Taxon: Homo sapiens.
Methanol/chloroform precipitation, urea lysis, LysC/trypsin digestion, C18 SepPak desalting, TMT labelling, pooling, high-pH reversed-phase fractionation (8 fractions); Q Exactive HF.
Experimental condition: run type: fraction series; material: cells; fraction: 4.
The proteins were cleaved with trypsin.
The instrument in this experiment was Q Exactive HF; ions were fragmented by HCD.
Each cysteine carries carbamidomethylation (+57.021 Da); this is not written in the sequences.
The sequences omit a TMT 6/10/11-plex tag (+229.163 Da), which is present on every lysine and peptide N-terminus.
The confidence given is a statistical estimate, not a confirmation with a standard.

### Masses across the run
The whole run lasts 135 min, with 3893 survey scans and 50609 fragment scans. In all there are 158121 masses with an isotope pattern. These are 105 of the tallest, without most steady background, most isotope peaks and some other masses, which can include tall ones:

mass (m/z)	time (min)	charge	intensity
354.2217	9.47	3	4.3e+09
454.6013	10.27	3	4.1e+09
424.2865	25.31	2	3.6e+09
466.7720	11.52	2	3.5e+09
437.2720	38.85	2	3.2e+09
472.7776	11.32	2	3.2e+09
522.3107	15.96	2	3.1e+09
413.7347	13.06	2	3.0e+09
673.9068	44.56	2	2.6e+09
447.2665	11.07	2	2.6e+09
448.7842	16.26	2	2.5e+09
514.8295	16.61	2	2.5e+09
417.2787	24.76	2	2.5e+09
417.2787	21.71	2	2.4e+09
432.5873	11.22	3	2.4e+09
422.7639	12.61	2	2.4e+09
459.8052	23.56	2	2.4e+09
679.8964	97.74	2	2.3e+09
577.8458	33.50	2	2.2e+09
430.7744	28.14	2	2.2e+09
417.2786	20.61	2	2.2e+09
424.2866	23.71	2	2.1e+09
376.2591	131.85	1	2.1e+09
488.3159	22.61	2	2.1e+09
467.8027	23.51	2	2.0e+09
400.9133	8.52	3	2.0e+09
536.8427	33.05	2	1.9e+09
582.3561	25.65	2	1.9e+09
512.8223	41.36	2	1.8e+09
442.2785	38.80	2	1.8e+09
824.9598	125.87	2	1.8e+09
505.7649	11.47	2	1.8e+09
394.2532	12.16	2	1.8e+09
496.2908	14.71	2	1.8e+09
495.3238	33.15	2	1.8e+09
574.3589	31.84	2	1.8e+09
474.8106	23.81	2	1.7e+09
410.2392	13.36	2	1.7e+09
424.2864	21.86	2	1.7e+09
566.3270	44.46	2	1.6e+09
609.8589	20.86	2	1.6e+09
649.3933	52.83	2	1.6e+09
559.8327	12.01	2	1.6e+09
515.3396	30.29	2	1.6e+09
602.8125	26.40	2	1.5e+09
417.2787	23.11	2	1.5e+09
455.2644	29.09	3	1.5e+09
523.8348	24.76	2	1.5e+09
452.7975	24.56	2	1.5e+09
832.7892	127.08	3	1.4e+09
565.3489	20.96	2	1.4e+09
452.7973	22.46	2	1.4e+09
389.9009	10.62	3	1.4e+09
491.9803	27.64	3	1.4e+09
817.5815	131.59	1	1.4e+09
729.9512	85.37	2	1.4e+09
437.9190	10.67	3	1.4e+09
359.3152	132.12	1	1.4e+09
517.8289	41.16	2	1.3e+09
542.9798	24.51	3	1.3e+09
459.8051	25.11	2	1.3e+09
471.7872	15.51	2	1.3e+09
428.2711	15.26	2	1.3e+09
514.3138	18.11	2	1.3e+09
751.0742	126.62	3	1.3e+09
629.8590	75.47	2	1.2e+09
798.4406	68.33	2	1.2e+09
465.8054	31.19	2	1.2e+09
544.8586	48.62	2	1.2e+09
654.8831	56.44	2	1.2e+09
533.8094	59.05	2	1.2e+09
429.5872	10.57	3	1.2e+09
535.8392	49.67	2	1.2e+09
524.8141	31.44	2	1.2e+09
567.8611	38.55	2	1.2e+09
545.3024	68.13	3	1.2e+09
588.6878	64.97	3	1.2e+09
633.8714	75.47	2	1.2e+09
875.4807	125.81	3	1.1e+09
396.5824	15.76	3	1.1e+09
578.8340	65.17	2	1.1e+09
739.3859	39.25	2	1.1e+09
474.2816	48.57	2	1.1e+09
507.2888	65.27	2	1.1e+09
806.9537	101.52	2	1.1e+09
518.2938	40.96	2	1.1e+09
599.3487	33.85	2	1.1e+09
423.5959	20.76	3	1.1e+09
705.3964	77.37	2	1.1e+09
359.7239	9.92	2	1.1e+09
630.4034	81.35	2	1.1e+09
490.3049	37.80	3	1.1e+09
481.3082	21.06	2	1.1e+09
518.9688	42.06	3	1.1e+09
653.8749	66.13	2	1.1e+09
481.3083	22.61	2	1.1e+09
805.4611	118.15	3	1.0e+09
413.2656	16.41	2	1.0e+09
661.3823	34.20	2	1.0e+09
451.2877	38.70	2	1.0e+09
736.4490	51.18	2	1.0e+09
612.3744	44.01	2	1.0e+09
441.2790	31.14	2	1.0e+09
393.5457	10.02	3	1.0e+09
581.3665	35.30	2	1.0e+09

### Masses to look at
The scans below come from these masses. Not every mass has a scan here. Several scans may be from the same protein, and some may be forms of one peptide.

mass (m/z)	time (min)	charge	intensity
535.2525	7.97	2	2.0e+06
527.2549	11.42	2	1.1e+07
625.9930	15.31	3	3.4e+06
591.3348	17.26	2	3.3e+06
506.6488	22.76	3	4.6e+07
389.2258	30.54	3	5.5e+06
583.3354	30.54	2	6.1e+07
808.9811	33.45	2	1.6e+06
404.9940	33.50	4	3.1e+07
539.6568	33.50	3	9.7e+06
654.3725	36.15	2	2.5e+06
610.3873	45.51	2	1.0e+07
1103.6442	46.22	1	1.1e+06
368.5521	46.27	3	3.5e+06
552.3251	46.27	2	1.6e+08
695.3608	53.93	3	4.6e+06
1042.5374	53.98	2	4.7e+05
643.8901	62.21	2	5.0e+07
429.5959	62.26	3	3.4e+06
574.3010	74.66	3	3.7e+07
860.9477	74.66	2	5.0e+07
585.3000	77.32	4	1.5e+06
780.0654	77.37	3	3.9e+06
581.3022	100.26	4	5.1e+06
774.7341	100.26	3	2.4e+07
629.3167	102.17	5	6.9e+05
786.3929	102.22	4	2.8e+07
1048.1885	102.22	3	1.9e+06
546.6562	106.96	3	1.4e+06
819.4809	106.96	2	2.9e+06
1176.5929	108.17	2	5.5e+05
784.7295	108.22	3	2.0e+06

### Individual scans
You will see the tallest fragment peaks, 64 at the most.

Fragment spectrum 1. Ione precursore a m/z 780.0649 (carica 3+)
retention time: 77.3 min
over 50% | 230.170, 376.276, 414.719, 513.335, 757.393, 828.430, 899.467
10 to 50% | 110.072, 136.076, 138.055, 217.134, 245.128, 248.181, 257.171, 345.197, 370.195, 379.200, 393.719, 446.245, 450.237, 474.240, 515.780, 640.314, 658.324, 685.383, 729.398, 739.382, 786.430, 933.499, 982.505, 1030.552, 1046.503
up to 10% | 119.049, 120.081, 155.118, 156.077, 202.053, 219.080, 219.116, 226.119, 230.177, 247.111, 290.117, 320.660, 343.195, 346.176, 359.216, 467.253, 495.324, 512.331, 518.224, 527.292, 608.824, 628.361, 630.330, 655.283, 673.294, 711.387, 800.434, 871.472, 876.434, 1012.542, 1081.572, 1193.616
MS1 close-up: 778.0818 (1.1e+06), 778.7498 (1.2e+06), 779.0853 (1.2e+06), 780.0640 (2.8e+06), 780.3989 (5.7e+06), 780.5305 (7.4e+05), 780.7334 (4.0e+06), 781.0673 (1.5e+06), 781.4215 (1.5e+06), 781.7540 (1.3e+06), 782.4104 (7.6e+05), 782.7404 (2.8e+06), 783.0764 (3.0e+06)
Ranked matches:
1) DEPSVAAM[+15.9949]VYPFTGDHK (confident)
Peak identities:
y1 376.28
y2 513.34
y2++ 257.17
y3 628.36
y4 685.38
y4++ 343.20
y5 786.43
y5++ 393.72
y6 933.50
y6++ 467.25
y7 1030.55
y7++ 515.78
y8 1193.62
b1 345.20
b2 474.24
b4 658.32
b5 757.39
b6 828.43
b7 899.47
b8 1046.50
y2-H2O 495.32
y7-H2O 1012.54
b4-H2O 640.31
b5-H2O 739.38
b8-CH4SO 982.51
b9-CH4SO 1081.57
a2 446.25
a4 630.33
a5 729.40
a6 800.43
a7 871.47
PF-CO internal 217.13
AM[+15.9949] internal 219.08
M[+15.9949]V-CO internal 219.12
PF internal 245.13
M[+15.9949]V internal 247.11
AAM[+15.9949] internal 290.12
PFT internal 346.18
PFTGD internal 518.22
PFTGDH internal 655.28
imm(H) 110.07
imm(F) 120.08
imm(Y) 136.08
cleaved tag 230.17

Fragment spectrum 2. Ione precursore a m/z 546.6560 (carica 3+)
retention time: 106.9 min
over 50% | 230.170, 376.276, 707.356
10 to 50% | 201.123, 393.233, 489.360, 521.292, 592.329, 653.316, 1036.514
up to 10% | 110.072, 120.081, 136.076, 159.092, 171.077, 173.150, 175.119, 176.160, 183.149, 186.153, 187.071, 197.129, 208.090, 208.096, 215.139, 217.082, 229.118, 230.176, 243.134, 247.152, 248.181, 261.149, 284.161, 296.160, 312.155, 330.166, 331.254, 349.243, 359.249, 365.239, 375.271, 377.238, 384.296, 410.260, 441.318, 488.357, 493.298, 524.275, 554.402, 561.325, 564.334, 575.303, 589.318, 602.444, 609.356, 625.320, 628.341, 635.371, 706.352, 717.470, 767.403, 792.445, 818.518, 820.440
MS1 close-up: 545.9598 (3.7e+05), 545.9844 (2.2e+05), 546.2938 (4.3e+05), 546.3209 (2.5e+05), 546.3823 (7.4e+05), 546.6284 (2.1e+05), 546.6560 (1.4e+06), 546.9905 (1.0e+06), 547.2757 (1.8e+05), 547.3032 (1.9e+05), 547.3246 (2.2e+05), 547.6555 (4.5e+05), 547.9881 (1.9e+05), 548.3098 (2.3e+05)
Ranked matches:
1) YQADITDLLK (confident)
Peak identities:
y1 376.28
y2 489.36
y3 602.44
y4 717.47
y5 818.52
b1 393.23
b2 521.29
b3 592.33
b4 707.36
b5 820.44
b7 1036.51
y1-NH3 359.25
b3-NH3 575.30
a1 365.24
a2 493.30
a3 564.33
a5 792.45
AD internal 187.07
IT-H2O internal 197.13
DI-CO internal 201.12
IT internal 215.14
TD internal 217.08
DI internal 229.12
DIT-H2O internal 312.16
DIT internal 330.17
imm(Y) 136.08
cleaved tag 230.17

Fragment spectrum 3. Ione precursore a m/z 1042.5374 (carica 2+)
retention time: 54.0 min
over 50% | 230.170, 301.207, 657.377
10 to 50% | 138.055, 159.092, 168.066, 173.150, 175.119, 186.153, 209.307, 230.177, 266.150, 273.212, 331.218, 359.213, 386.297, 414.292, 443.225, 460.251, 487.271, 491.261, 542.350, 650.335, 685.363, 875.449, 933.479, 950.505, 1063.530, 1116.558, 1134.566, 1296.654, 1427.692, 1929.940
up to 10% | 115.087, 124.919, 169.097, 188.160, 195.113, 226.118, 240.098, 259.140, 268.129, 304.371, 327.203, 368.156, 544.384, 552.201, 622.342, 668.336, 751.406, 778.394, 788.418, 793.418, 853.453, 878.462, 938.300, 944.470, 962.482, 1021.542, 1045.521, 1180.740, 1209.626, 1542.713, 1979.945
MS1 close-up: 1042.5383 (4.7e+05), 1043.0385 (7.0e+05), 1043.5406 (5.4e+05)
Ranked matches:
1) ALQDMSSTAPPAPQPSTR (confident)
Peak identities:
y1 175.12
y4 460.25
y6 685.36
y8 853.45
y9 950.51
y10 1021.54
y12 1209.63
y13 1296.65
y14 1427.69
y15 1542.71
b1 301.21
b2 414.29
b3 542.35
b4 657.38
b5 788.42
b6 875.45
b7 962.48
b8 1063.53
b9 1134.57
y2-NH3 259.14
y4-NH3 443.23
y6-NH3 668.34
y9-NH3 933.48
b7-H2O 944.47
b8-H2O 1045.52
b9-H2O 1116.56
a1 273.21
a2 386.30
AP internal 169.10
PP internal 195.11
PQ internal 226.12
APP internal 266.15
PPAPQ internal 491.26
cleaved tag 230.17

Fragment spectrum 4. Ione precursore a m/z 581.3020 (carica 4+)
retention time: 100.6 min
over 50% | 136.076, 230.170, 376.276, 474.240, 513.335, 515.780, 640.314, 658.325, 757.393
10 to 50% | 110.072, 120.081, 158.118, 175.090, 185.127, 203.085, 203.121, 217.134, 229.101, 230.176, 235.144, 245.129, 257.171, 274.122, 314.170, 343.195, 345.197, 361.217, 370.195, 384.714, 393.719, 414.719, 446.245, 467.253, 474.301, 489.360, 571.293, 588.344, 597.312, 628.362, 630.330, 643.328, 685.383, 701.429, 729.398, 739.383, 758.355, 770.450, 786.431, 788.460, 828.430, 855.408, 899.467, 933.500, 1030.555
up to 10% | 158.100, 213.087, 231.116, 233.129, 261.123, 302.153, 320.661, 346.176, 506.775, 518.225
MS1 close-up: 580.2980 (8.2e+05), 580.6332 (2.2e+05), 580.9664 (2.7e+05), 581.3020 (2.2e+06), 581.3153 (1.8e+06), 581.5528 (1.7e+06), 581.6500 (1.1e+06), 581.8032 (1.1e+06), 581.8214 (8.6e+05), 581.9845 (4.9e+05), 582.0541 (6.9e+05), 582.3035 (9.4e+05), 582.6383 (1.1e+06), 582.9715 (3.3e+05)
Compared with scan 1, this peptide measures about 15.99 Da lighter. The peaks in common include that scan's y4, y4++, y5, y5++, y6, y6++, y7 and y7++.
Ranked matches:
1) DEPSVAAMVYPFTGDHK (confident)
Peak identities:
y1 376.28
y2 513.34
y2++ 257.17
y3 628.36
y4 685.38
y4++ 343.20
y5 786.43
y5++ 393.72
y6 933.50
y6++ 467.25
y7 1030.56
y7++ 515.78
y8++ 597.31
b1 345.20
b2 474.24
b3 571.29
b4 658.33
b5 757.39
b6 828.43
b7 899.47
y5-H2O++ 384.71
y7-H2O++ 506.78
b4-H2O 640.31
b5-H2O 739.38
a2 446.25
a4 630.33
a5 729.40
AM-CO internal 175.09
AM internal 203.09
MV-CO internal 203.12
PF-CO internal 217.13
MV internal 231.12
YP-CO internal 233.13
PF internal 245.13
YP internal 261.12
AAM internal 274.12
AMV internal 302.15
PFT internal 346.18
PFTGD internal 518.23
imm(H) 110.07
imm(F) 120.08
imm(Y) 136.08
cleaved tag 230.17

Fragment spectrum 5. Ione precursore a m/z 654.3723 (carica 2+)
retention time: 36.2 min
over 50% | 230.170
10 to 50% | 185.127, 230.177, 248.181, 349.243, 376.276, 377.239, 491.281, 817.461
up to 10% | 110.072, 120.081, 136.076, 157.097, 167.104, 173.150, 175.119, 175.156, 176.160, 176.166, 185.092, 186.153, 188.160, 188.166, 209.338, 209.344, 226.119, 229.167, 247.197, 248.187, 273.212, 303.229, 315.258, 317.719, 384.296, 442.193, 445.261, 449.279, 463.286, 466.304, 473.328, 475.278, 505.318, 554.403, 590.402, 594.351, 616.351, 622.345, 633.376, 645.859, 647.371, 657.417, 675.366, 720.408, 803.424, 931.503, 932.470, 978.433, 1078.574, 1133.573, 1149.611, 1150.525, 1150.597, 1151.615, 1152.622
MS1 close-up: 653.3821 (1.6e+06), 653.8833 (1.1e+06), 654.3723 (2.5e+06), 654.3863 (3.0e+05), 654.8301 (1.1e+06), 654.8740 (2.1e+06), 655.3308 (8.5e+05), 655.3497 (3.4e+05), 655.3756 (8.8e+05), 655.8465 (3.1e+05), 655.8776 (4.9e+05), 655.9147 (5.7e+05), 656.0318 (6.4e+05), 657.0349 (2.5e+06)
Ranked matches:
1) FNPSQEK (confident)
Peak identities:
y1 376.28
y2 505.32
y3 633.38
y4 720.41
y5 817.46
y6 931.50
b1 377.24
b2 491.28
b4 675.37
b5 803.42
b6 932.47
y3-NH3 616.35
a1 349.24
a2 463.29
a4 647.37
prec-NH3++ 645.86
PSQE internal 442.19
imm(F) 120.08
cleaved tag 230.17

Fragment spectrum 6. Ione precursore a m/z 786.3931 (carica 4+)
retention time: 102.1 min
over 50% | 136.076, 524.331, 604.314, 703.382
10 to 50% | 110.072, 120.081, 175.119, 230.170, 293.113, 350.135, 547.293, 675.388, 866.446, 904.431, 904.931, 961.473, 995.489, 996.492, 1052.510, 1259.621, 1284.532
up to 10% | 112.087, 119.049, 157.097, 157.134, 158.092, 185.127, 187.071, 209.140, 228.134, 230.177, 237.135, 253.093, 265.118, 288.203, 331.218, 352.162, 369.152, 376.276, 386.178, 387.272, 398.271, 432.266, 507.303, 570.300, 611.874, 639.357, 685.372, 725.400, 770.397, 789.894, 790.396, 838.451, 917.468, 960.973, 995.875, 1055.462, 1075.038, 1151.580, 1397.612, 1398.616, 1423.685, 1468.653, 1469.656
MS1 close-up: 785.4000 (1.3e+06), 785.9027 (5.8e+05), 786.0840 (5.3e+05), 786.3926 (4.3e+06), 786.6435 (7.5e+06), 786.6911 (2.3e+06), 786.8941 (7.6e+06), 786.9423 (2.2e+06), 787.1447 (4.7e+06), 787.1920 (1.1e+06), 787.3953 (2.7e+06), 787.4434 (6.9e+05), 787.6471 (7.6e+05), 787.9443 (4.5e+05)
Ranked matches:
1) TTDGVYEGVAIGGDRYPGSTFMDHVLR (confident)
Peak identities:
y1 175.12
y2 288.20
y3 387.27
y4 524.33
y5 639.36
y6 770.40
y7 917.47
y11 1259.62
y13++ 789.89
y16++ 904.43
y17++ 960.97
y18++ 996.49
b1 331.22
b2 432.27
b3 547.29
b4 604.31
b5 703.38
b6 866.45
b7 995.49
b8 1052.51
b9 1151.58
y1-NH3 158.09
y4-NH3 507.30
b5-H2O 685.37
a5 675.39
a6 838.45
GV internal 157.10
AI-CO internal 157.13
AI internal 185.13
EG internal 187.07
HV-CO internal 209.14
GVA internal 228.13
HV internal 237.14
DH internal 253.09
YE-CO internal 265.12
YE internal 293.11
YEG internal 350.14
DHV internal 352.16
GGDR internal 386.18
imm(H) 110.07
imm(R-NH3) 112.09
imm(F) 120.08
imm(Y) 136.08
cleaved tag 230.17
y13++ isotope 790.40
y16++ isotope 904.93
y17++ isotope 961.47

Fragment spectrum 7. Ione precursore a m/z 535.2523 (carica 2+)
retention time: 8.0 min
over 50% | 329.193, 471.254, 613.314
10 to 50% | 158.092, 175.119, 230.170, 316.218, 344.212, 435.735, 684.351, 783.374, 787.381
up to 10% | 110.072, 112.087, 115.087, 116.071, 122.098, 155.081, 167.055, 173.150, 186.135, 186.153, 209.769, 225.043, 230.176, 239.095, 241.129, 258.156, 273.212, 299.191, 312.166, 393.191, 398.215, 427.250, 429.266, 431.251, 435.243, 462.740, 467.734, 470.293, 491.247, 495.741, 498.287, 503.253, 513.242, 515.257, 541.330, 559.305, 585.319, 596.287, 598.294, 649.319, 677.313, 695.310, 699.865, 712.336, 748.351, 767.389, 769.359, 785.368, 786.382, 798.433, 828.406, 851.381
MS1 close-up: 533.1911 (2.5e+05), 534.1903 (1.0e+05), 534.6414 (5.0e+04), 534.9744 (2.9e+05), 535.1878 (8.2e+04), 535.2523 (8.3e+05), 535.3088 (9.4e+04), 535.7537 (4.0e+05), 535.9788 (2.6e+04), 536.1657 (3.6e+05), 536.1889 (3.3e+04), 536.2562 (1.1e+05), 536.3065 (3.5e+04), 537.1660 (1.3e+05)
Ranked matches:
1) NM[+15.9949]ADAM[+15.9949]R (confident)
Peak identities:
y1 175.12
y3 393.19
b1 344.21
b2 491.25
b4 677.31
b5 748.35
y1-NH3 158.09
y2-CH4SO 258.16
y3-CH4SO 329.19
y5-CH4SO 515.26
b2-CH4SO 427.25
b3-CH4SO 498.29
b4-CH4SO 613.31
b5-CH4SO 684.35
a1 316.22
a4 649.32
prec-CH4SO++ 503.25
imm(R-NH3) 112.09
cleaved tag 230.17

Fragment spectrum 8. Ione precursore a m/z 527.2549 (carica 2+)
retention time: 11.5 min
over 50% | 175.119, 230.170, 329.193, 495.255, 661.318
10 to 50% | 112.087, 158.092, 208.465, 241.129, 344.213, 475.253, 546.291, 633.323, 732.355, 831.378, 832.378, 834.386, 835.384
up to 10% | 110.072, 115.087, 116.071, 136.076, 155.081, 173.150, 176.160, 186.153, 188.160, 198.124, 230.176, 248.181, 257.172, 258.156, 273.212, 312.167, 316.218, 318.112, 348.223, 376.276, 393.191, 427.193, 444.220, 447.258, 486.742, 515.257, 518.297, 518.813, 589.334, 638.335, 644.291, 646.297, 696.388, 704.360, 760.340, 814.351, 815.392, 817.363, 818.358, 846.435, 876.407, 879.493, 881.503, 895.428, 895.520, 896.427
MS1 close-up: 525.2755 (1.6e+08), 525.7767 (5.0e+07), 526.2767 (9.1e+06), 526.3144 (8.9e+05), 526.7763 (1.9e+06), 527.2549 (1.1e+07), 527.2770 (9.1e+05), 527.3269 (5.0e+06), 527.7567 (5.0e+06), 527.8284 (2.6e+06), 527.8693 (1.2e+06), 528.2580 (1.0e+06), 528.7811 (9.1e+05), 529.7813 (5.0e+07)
Relative to scan 7, this peptide measures about 15.99 Da lighter. Recurring here: that scan's b1, y1 and y3. Moved by the same mass: scan 7's b2 to 475.25, b4 to 661.32, b5 to 732.36.
Ranked matches:
1) NMADAM[+15.9949]R (confident)
Peak identities:
y1 175.12
y3 393.19
b1 344.21
b2 475.25
b3 546.29
b4 661.32
b5 732.36
y1-NH3 158.09
y2-CH4SO 258.16
y3-CH4SO 329.19
y4-CH4SO 444.22
y5-CH4SO 515.26
y6-CH4SO 646.30
b4-NH3 644.29
b6-CH4SO 815.39
a1 316.22
a2 447.26
a3 518.30
a4 633.32
a5 704.36
prec-CH4SO++ 495.26
MAD internal 318.11
imm(R-NH3) 112.09
cleaved tag 230.17

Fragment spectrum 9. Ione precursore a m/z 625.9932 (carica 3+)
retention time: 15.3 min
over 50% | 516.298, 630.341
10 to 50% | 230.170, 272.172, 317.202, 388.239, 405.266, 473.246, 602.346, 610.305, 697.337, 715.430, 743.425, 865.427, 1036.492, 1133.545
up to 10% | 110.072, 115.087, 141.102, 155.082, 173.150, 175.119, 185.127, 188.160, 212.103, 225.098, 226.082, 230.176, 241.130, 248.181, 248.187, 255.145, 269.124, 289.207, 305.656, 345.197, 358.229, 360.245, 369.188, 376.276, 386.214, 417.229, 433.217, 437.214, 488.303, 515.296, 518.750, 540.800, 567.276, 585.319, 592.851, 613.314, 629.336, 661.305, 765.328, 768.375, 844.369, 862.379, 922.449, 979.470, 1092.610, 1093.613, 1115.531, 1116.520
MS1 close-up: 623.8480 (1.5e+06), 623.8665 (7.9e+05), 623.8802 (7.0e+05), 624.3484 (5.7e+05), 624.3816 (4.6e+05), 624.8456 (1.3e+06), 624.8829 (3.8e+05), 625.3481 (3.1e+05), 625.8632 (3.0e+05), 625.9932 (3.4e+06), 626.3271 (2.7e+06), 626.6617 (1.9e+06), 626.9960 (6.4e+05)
Ranked matches:
1) SAQNLPGGGPASHSNPR (confident)
Peak identities:
y1 175.12
y2 272.17
y3 386.21
y4 473.25
y5 610.31
y5++ 305.66
y6 697.34
y7 768.38
y8 865.43
y8++ 433.22
y9 922.45
y10 979.47
y11 1036.49
y11++ 518.75
y12 1133.55
y12++ 567.28
b1 317.20
b2 388.24
b3 516.30
b4 630.34
b5 743.43
y2-NH3 255.15
y3-NH3 369.19
y12-H2O 1115.53
y12-NH3 1116.52
b4-NH3 613.31
a1 289.21
a2 360.25
a3 488.30
a4 602.35
a5 715.43
PG internal 155.08
NP internal 212.10
SH internal 225.10
PGGG internal 269.12
PGGGPA internal 437.21
imm(H) 110.07
cleaved tag 230.17

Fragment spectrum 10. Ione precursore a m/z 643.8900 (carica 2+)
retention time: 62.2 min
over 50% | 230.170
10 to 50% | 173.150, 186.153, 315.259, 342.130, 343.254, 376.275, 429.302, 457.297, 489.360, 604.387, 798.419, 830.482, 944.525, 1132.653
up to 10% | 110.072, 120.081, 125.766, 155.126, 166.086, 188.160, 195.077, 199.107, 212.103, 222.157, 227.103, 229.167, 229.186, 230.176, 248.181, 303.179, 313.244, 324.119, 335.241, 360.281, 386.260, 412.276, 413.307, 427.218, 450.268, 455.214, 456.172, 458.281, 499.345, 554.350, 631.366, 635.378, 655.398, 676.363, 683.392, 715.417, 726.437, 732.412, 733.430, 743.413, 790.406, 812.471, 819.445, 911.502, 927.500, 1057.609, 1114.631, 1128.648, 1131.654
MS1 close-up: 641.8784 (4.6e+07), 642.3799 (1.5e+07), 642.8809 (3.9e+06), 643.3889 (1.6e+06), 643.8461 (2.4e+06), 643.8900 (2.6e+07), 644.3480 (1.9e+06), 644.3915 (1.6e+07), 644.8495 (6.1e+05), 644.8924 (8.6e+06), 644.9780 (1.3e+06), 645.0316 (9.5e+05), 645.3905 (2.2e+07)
Ranked matches:
1) LNPEDIK (confident)
Peak identities:
y1 376.28
y2 489.36
y3 604.39
y4 733.43
y5 830.48
y6 944.53
b1 343.25
b2 457.30
b3 554.35
b4 683.39
b5 798.42
b6 911.50
y4-H2O 715.42
y5-H2O 812.47
y6-NH3 927.50
a1 315.26
a2 429.30
a4 655.40
prec-NH3++ 635.38
PE-CO internal 199.11
NP internal 212.10
PE internal 227.10
PED-H2O internal 324.12
PED internal 342.13
PEDI internal 455.21
NPED internal 456.17
cleaved tag 230.17

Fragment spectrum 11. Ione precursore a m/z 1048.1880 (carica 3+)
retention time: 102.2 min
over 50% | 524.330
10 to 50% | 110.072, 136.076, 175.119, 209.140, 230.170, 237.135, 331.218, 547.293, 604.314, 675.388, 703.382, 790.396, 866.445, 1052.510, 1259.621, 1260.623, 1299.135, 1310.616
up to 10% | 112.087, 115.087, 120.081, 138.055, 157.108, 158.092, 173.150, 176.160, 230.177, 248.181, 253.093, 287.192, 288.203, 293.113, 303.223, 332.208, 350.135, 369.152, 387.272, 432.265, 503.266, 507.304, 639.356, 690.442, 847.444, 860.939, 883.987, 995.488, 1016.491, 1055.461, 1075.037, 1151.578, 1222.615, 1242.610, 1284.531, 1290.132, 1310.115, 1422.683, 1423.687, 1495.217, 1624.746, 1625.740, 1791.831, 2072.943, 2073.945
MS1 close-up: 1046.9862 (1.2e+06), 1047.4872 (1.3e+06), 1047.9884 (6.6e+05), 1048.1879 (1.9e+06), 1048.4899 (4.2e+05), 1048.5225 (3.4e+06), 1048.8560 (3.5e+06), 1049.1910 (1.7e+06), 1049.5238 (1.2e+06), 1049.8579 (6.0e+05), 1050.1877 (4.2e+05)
The same neutral mass as scan 6, in a different charge state and at about the same time. Recurring here: that scan's b8, b9, y1, y2, y3, y4, y5 and y11.
Ranked matches:
1) TTDGVYEGVAIGGDRYPGSTFMDHVLR (confident)
Peak identities:
y1 175.12
y2 288.20
y3 387.27
y4 524.33
y5 639.36
y11 1259.62
y12 1422.68
b1 331.22
b2 432.27
b3 547.29
b4 604.31
b5 703.38
b6 866.45
b7 995.49
b8 1052.51
b9 1151.58
b10 1222.62
b15++ 860.94
b23++ 1310.12
y1-H2O 157.11
y1-NH3 158.09
y4-NH3 507.30
y24-NH3++ 1290.13
a1 303.22
a5 675.39
HV-CO internal 209.14
HV internal 237.14
DH internal 253.09
YE internal 293.11
YEG internal 350.14
imm(H) 110.07
imm(R-NH3) 112.09
imm(F) 120.08
imm(Y) 136.08
cleaved tag 230.17
y11 isotope 1260.62
y12 isotope 1423.69

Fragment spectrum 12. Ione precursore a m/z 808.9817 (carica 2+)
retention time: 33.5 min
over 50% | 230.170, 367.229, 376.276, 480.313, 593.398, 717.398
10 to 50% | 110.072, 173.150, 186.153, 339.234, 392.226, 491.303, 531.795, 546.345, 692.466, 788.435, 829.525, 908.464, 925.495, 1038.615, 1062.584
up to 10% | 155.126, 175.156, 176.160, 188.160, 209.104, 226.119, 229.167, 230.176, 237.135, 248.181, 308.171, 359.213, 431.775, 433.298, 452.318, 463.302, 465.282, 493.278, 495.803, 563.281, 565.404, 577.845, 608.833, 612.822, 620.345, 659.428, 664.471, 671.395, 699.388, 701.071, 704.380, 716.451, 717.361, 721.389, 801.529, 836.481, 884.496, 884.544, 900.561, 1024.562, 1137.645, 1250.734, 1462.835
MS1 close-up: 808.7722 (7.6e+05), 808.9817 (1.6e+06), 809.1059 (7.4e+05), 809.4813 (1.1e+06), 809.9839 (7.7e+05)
Ranked matches:
1) HLLVHAPEDK (confident)
Peak identities:
y1 376.28
y2 491.30
y3 620.35
y4 717.40
y5 788.44
y6 925.50
y7 1024.56
y8 1137.65
y9 1250.73
b1 367.23
b2 480.31
b3 593.40
b4 692.47
b5 829.53
b6 900.56
y4-H2O 699.39
y6-NH3 908.46
a1 339.23
a2 452.32
a3 565.40
a4 664.47
a5 801.53
HA internal 209.10
VH internal 237.14
VHA internal 308.17
LLVH internal 463.30
imm(H) 110.07
cleaved tag 230.17

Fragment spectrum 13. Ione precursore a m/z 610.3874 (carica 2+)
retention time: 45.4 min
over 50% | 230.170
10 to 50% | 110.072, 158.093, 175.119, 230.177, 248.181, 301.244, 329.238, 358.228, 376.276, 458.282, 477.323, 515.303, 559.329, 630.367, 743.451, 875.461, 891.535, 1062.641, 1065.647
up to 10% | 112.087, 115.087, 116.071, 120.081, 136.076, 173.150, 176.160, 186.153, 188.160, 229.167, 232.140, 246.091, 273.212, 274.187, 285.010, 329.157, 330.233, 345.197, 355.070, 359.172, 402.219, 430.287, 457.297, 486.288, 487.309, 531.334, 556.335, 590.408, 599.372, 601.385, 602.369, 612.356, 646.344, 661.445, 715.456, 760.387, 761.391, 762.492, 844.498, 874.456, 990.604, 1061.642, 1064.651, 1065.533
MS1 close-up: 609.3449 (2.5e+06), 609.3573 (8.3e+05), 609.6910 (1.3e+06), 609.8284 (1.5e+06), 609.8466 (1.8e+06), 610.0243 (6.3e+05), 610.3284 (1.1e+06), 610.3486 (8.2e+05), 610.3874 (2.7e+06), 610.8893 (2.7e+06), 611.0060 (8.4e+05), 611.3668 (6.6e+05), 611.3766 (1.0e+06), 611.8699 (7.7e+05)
Ranked matches:
1) VETAITK (confident)
Peak identities:
y1 376.28
y2 477.32
y3 590.41
y4 661.45
y5 762.49
y6 891.54
b1 329.24
b2 458.28
b3 559.33
b4 630.37
b5 743.45
b6 844.50
b4-H2O 612.36
a1 301.24
a2 430.29
a3 531.33
a4 602.37
a5 715.46
prec-H2O++ 601.39
cleaved tag 230.17

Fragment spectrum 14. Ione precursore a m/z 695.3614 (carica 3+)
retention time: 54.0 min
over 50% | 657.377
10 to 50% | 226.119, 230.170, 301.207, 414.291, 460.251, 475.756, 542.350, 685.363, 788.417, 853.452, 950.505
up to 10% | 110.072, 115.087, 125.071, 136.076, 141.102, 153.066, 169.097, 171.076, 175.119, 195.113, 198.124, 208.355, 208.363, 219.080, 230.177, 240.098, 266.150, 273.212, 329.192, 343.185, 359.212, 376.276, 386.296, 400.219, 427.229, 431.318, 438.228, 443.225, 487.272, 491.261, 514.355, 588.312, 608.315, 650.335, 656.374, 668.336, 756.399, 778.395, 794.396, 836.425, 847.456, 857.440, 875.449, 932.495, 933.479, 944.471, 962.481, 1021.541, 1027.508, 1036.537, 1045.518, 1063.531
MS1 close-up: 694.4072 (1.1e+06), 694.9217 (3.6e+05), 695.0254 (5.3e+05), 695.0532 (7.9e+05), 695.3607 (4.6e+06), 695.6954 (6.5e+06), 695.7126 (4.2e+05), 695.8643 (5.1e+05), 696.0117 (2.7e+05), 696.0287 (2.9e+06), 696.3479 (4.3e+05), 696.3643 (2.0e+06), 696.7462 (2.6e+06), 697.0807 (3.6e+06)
Same neutral mass as scan 3, in a different charge state and at about the same time. Recurring here: scan 3's b7, b8, y1, y4, y6, y8, y9 and y10.
Ranked matches:
1) ALQDMSSTAPPAPQPSTR (confident)
Peak identities:
y1 175.12
y4 460.25
y5 588.31
y6 685.36
y6++ 343.19
y7 756.40
y8 853.45
y8++ 427.23
y9 950.51
y9++ 475.76
y10 1021.54
b1 301.21
b2 414.29
b3 542.35
b4 657.38
b5 788.42
b6 875.45
b7 962.48
b8 1063.53
y4-NH3 443.23
y6-NH3 668.34
y8-NH3 836.43
y9-H2O 932.50
y9-NH3 933.48
b6-H2O 857.44
b7-H2O 944.47
b8-H2O 1045.52
a1 273.21
a2 386.30
a3 514.36
a6 847.46
AP-CO internal 141.10
AP internal 169.10
PP internal 195.11
PQ-CO internal 198.12
MS internal 219.08
PQ internal 226.12
APP internal 266.15
PPAPQ internal 491.26
cleaved tag 230.17

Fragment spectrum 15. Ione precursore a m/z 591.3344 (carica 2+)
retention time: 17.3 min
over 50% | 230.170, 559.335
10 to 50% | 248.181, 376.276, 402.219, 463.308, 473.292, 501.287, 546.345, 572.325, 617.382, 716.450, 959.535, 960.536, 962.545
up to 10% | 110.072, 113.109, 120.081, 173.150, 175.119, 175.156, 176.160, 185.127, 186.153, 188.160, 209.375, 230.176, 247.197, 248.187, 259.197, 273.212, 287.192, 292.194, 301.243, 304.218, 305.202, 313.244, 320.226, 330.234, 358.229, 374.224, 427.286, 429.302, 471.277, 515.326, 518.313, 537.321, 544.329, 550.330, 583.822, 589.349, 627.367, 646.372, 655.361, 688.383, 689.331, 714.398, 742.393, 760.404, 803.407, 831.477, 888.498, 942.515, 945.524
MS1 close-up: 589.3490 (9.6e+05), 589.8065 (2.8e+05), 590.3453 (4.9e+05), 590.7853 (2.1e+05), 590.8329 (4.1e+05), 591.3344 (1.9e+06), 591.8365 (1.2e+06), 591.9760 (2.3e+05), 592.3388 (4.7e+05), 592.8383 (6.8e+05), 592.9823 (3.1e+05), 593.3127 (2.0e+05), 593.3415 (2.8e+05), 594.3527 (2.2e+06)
Ranked matches:
1) GDVAM[+15.9949]SK (confident)
Peak identities:
y1 376.28
y2 463.31
b1 287.19
b2 402.22
b3 501.29
b4 572.33
y3-CH4SO 546.35
y4-CH4SO 617.38
y5-CH4SO 716.45
y6-CH4SO 831.48
b5-CH4SO 655.36
b6-CH4SO 742.39
a1 259.20
a2 374.22
a3 473.29
a4 544.33
prec-CH4SO++ 559.34
cleaved tag 230.17

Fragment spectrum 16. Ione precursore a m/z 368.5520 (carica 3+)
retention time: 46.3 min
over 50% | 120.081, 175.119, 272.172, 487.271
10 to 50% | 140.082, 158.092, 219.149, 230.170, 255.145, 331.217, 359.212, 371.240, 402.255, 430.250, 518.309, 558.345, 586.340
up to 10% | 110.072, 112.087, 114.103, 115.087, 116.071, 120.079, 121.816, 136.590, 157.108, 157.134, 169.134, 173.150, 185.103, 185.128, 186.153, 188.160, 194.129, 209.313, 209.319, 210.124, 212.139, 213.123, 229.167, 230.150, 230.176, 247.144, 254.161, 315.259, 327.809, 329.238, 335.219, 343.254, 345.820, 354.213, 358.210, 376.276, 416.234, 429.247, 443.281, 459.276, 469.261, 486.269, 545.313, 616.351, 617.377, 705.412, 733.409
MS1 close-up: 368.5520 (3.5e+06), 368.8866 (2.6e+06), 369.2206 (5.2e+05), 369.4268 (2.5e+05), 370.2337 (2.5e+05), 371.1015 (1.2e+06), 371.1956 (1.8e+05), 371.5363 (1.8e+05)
Ranked matches:
1) EAGVFVPR (confident)
Peak identities:
y1 175.12
y2 272.17
y2++ 136.59
y3 371.24
y4 518.31
y5 617.38
b1 359.21
b2 430.25
b3 487.27
b4 586.34
b5 733.41
y1-H2O 157.11
y1-NH3 158.09
y2-H2O 254.16
y2-NH3 255.15
y3-NH3 354.21
b3-H2O 469.26
a1 331.22
a2 402.26
a3 459.28
a4 558.35
a5 705.41
VF-CO internal 219.15
VF internal 247.14
imm(R-NH3) 112.09
imm(F) 120.08
cleaved tag 230.17

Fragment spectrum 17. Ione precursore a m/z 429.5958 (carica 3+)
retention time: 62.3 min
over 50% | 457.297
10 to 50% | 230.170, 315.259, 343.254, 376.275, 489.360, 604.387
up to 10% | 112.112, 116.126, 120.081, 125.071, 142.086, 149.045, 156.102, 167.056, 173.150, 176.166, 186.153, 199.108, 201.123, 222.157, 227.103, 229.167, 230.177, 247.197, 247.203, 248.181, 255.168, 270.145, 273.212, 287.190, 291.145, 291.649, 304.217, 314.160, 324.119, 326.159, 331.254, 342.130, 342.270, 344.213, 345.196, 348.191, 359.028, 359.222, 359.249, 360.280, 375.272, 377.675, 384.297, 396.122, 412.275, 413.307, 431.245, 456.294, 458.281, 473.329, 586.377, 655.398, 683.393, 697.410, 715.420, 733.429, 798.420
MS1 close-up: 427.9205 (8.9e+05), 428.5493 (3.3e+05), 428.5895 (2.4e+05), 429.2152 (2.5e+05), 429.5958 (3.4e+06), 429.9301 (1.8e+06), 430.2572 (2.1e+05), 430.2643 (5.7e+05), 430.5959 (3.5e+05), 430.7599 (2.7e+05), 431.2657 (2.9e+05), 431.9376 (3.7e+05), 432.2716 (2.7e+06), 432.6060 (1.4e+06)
Same neutral mass as scan 10, at another charge and at about the same time. Recurring here: scan 10's b1, b2, b4, b5, y1, y2, y3 and y4.
Ranked matches:
1) LNPEDIK (confident)
Peak identities:
y1 376.28
y2 489.36
y3 604.39
y4 733.43
b1 343.25
b2 457.30
b4 683.39
b5 798.42
y1-NH3 359.25
y3-H2O 586.38
y4-H2O 715.42
a1 315.26
a4 655.40
PE-CO internal 199.11
PE internal 227.10
PED-H2O internal 324.12
PED internal 342.13
cleaved tag 230.17

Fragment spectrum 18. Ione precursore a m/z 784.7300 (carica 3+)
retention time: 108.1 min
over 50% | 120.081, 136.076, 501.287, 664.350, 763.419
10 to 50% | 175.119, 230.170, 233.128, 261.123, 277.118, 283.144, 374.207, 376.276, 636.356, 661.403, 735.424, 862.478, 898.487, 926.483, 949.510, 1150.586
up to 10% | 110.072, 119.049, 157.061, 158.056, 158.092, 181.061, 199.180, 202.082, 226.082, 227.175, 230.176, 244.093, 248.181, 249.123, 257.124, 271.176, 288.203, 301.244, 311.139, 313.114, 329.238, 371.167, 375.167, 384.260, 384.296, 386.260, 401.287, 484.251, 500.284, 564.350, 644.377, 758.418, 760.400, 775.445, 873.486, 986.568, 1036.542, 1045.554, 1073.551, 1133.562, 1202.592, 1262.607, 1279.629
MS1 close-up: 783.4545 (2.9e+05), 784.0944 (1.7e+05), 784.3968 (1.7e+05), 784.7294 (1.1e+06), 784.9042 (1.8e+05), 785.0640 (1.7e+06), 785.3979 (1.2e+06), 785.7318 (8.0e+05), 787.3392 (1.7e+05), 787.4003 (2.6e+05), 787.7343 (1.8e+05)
Ranked matches:
1) VGDYVYFENSSSNPYLIR (confident)
Peak identities:
y1 175.12
y2 288.20
y3 401.29
y4 564.35
y5 661.40
y6 775.45
y7 862.48
y8 949.51
y9 1036.54
y10 1150.59
y11 1279.63
b1 329.24
b2 386.26
b3 501.29
b4 664.35
b5 763.42
b6 926.48
b7 1073.55
b8 1202.59
y1-NH3 158.09
y2-NH3 271.18
y3-NH3 384.26
y5-NH3 644.38
y6-NH3 758.42
y10-NH3 1133.56
y11-NH3 1262.61
a1 301.24
a4 636.36
a5 735.42
a6 898.49
a7 1045.55
LI-CO internal 199.18
NS internal 202.08
EN-H2O internal 226.08
LI internal 227.18
PY-CO internal 233.13
EN internal 244.09
FE-CO internal 249.12
PY internal 261.12
FE internal 277.12
YF-CO internal 283.14
YF internal 311.14
PYL internal 374.21
NPY internal 375.17
imm(F) 120.08
imm(Y) 136.08
cleaved tag 230.17

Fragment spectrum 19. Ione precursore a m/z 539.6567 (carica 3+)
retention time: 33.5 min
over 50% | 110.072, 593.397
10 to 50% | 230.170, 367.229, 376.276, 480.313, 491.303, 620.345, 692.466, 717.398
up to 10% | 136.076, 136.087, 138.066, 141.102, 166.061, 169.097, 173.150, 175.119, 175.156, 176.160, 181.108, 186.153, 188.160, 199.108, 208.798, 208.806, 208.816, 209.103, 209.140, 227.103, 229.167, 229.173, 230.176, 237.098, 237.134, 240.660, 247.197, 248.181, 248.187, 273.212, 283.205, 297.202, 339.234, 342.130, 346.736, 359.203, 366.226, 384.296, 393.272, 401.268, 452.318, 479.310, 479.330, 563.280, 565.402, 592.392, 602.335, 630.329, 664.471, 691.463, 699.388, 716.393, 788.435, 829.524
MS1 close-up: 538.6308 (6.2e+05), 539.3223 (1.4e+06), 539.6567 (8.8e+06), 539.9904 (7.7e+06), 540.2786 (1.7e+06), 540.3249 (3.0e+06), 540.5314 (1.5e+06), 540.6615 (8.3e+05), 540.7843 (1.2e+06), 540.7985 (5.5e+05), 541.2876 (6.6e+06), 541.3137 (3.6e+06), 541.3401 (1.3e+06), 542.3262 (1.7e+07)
The same neutral mass as scan 12, at another charge and at about the same time. Recurring here: that scan's b3, b4, b5, y1, y2, y3, y4 and y5.
Ranked matches:
1) HLLVHAPEDK (confident)
Peak identities:
y1 376.28
y2 491.30
y3 620.35
y4 717.40
y4++ 359.20
y5 788.44
b1 367.23
b2 480.31
b2++ 240.66
b3 593.40
b3++ 297.20
b4 692.47
b4++ 346.74
b5 829.52
y3-H2O 602.34
y4-H2O 699.39
a1 339.23
a2 452.32
a3 565.40
a4 664.47
AP-CO internal 141.10
AP internal 169.10
HA-CO internal 181.11
PE-CO internal 199.11
HA internal 209.10
VH-CO internal 209.14
PE internal 227.10
VH internal 237.13
PED internal 342.13
imm(H) 110.07
cleaved tag 230.17

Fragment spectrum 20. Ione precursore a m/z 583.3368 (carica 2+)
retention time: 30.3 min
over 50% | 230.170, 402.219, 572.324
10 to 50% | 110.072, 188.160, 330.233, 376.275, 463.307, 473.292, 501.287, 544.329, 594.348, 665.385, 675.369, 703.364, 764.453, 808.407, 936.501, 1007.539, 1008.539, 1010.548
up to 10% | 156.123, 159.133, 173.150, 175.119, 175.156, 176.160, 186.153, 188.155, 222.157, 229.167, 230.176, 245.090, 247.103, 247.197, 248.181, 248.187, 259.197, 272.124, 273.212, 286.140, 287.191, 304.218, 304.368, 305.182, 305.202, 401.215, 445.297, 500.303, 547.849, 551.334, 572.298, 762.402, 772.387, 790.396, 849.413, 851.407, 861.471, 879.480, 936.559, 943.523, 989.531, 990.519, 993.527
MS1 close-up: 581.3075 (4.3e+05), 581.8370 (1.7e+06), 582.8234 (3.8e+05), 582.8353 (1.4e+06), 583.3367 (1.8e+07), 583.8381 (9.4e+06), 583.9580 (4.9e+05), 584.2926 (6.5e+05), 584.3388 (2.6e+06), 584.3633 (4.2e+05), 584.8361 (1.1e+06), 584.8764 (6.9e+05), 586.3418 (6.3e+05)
Relative to scan 15, the neutral mass is about 16.00 Da lighter. Recurring here: that scan's b1, b2, b3, b4, y1 and y2.
Ranked matches:
1) GDVAMSK (confident)
Peak identities:
y1 376.28
y2 463.31
y3 594.35
y4 665.39
y5 764.45
y6 879.48
b1 287.19
b2 402.22
b3 501.29
b4 572.32
b5 703.36
b6 790.40
y2-H2O 445.30
y6-H2O 861.47
b6-H2O 772.39
a1 259.20
a3 473.29
a4 544.33
a5 675.37
a6 762.40
DVA internal 286.14
cleaved tag 230.17

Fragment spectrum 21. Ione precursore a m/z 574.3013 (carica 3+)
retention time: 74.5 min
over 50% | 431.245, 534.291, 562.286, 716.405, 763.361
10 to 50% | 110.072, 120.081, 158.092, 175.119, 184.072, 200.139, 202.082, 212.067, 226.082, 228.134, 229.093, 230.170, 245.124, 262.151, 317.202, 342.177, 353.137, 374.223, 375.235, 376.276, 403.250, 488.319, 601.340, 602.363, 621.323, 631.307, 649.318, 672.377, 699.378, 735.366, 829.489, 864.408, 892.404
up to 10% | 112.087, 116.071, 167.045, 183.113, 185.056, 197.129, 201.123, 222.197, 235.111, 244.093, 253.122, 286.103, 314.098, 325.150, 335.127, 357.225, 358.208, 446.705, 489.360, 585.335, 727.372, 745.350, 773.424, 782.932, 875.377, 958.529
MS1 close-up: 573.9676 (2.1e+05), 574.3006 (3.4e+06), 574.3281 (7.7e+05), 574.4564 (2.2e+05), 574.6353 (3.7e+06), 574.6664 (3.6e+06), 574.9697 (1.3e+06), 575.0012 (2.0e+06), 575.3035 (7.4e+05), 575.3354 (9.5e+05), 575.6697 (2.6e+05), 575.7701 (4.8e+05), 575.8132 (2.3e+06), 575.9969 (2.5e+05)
Ranked matches:
1) SGGMSNELNNIISR (confident)
Peak identities:
y1 175.12
y2 262.15
y3 375.24
y4 488.32
y5 602.36
y6 716.41
y7 829.49
y8 958.53
b1 317.20
b2 374.22
b3 431.25
b4 562.29
b5 649.32
b6 763.36
b7 892.40
y1-NH3 158.09
y2-NH3 245.12
y3-H2O 357.23
y3-NH3 358.21
y5-NH3 585.34
y6-NH3 699.38
b5-H2O 631.31
b6-H2O 745.35
b7-NH3 875.38
a3 403.25
a4 534.29
a5 621.32
a6 735.37
a7 864.41
IS-H2O internal 183.11
SN-H2O internal 184.07
LN-CO internal 200.14
IS internal 201.12
SN internal 202.08
NE-H2O internal 226.08
LN internal 228.13
NN internal 229.09
NE internal 244.09
LNN internal 342.18
imm(R-NH3) 112.09
cleaved tag 230.17

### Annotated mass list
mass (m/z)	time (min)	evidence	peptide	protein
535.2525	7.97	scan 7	NM[+15.9949]ADAM[+15.9949]R	ACLY
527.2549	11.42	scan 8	NMADAM[+15.9949]R	ACLY
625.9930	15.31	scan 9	SAQNLPGGGPASHSNPR	CEP41
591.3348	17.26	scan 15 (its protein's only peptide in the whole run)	GDVAM[+15.9949]SK	AP1M2 (rests on one peptide)
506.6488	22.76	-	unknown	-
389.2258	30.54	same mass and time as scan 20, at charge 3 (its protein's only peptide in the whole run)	GDVAMSK	AP1M2 (rests on one peptide)
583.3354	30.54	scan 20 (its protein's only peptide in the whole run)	GDVAMSK	AP1M2 (rests on one peptide)
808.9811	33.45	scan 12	HLLVHAPEDK	ACLY
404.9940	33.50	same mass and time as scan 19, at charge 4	HLLVHAPEDK	ACLY
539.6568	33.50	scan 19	HLLVHAPEDK	ACLY
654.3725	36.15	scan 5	FNPSQEK	SLC26A3
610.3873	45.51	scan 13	VETAITK	WDR43
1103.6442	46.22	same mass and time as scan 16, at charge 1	EAGVFVPR	ACLY
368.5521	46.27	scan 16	EAGVFVPR	ACLY
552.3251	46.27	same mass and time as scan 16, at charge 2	EAGVFVPR	ACLY
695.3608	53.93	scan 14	ALQDMSSTAPPAPQPSTR	INPPL1
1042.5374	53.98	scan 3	ALQDMSSTAPPAPQPSTR	INPPL1
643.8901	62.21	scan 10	LNPEDIK	ACLY
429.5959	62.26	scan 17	LNPEDIK	ACLY
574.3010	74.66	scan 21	SGGMSNELNNIISR	ACLY
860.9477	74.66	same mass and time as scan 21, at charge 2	SGGMSNELNNIISR	ACLY
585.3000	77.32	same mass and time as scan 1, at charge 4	DEPSVAAM[+15.9949]VYPFTGDHK	ACLY
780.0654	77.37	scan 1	DEPSVAAM[+15.9949]VYPFTGDHK	ACLY
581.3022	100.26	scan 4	DEPSVAAMVYPFTGDHK	ACLY
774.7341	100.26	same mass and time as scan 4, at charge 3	DEPSVAAMVYPFTGDHK	ACLY
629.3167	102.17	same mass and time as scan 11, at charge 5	TTDGVYEGVAIGGDRYPGSTFMDHVLR	ACLY
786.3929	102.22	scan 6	TTDGVYEGVAIGGDRYPGSTFMDHVLR	ACLY
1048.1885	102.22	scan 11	TTDGVYEGVAIGGDRYPGSTFMDHVLR	ACLY
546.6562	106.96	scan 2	YQADITDLLK	MTA1
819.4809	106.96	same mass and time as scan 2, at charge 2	YQADITDLLK	MTA1
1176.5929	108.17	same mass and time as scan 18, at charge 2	VGDYVYFENSSSNPYLIR	MTA1 (or a close relative)
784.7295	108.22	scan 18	VGDYVYFENSSSNPYLIR	MTA1 (or a close relative)

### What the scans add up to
- Scans 1, 4, 6, 7, 8, 10, 11, 12, 16, 17, 19 and 21: 7 peptides of ATP-citrate synthase (ACLY, P53396). These scans cover residues 160-166, 168-177, 522-538, 555-561, 663-703 and 781-788 of its 1101 residues.
- Scans 2 and 18: 2 peptides of Metastasis-associated protein MTA1 (MTA1, Q13330). These scans cover residues 8-25 and 173-182 of its 715 residues. 1 of the peptides could also come from a close relative.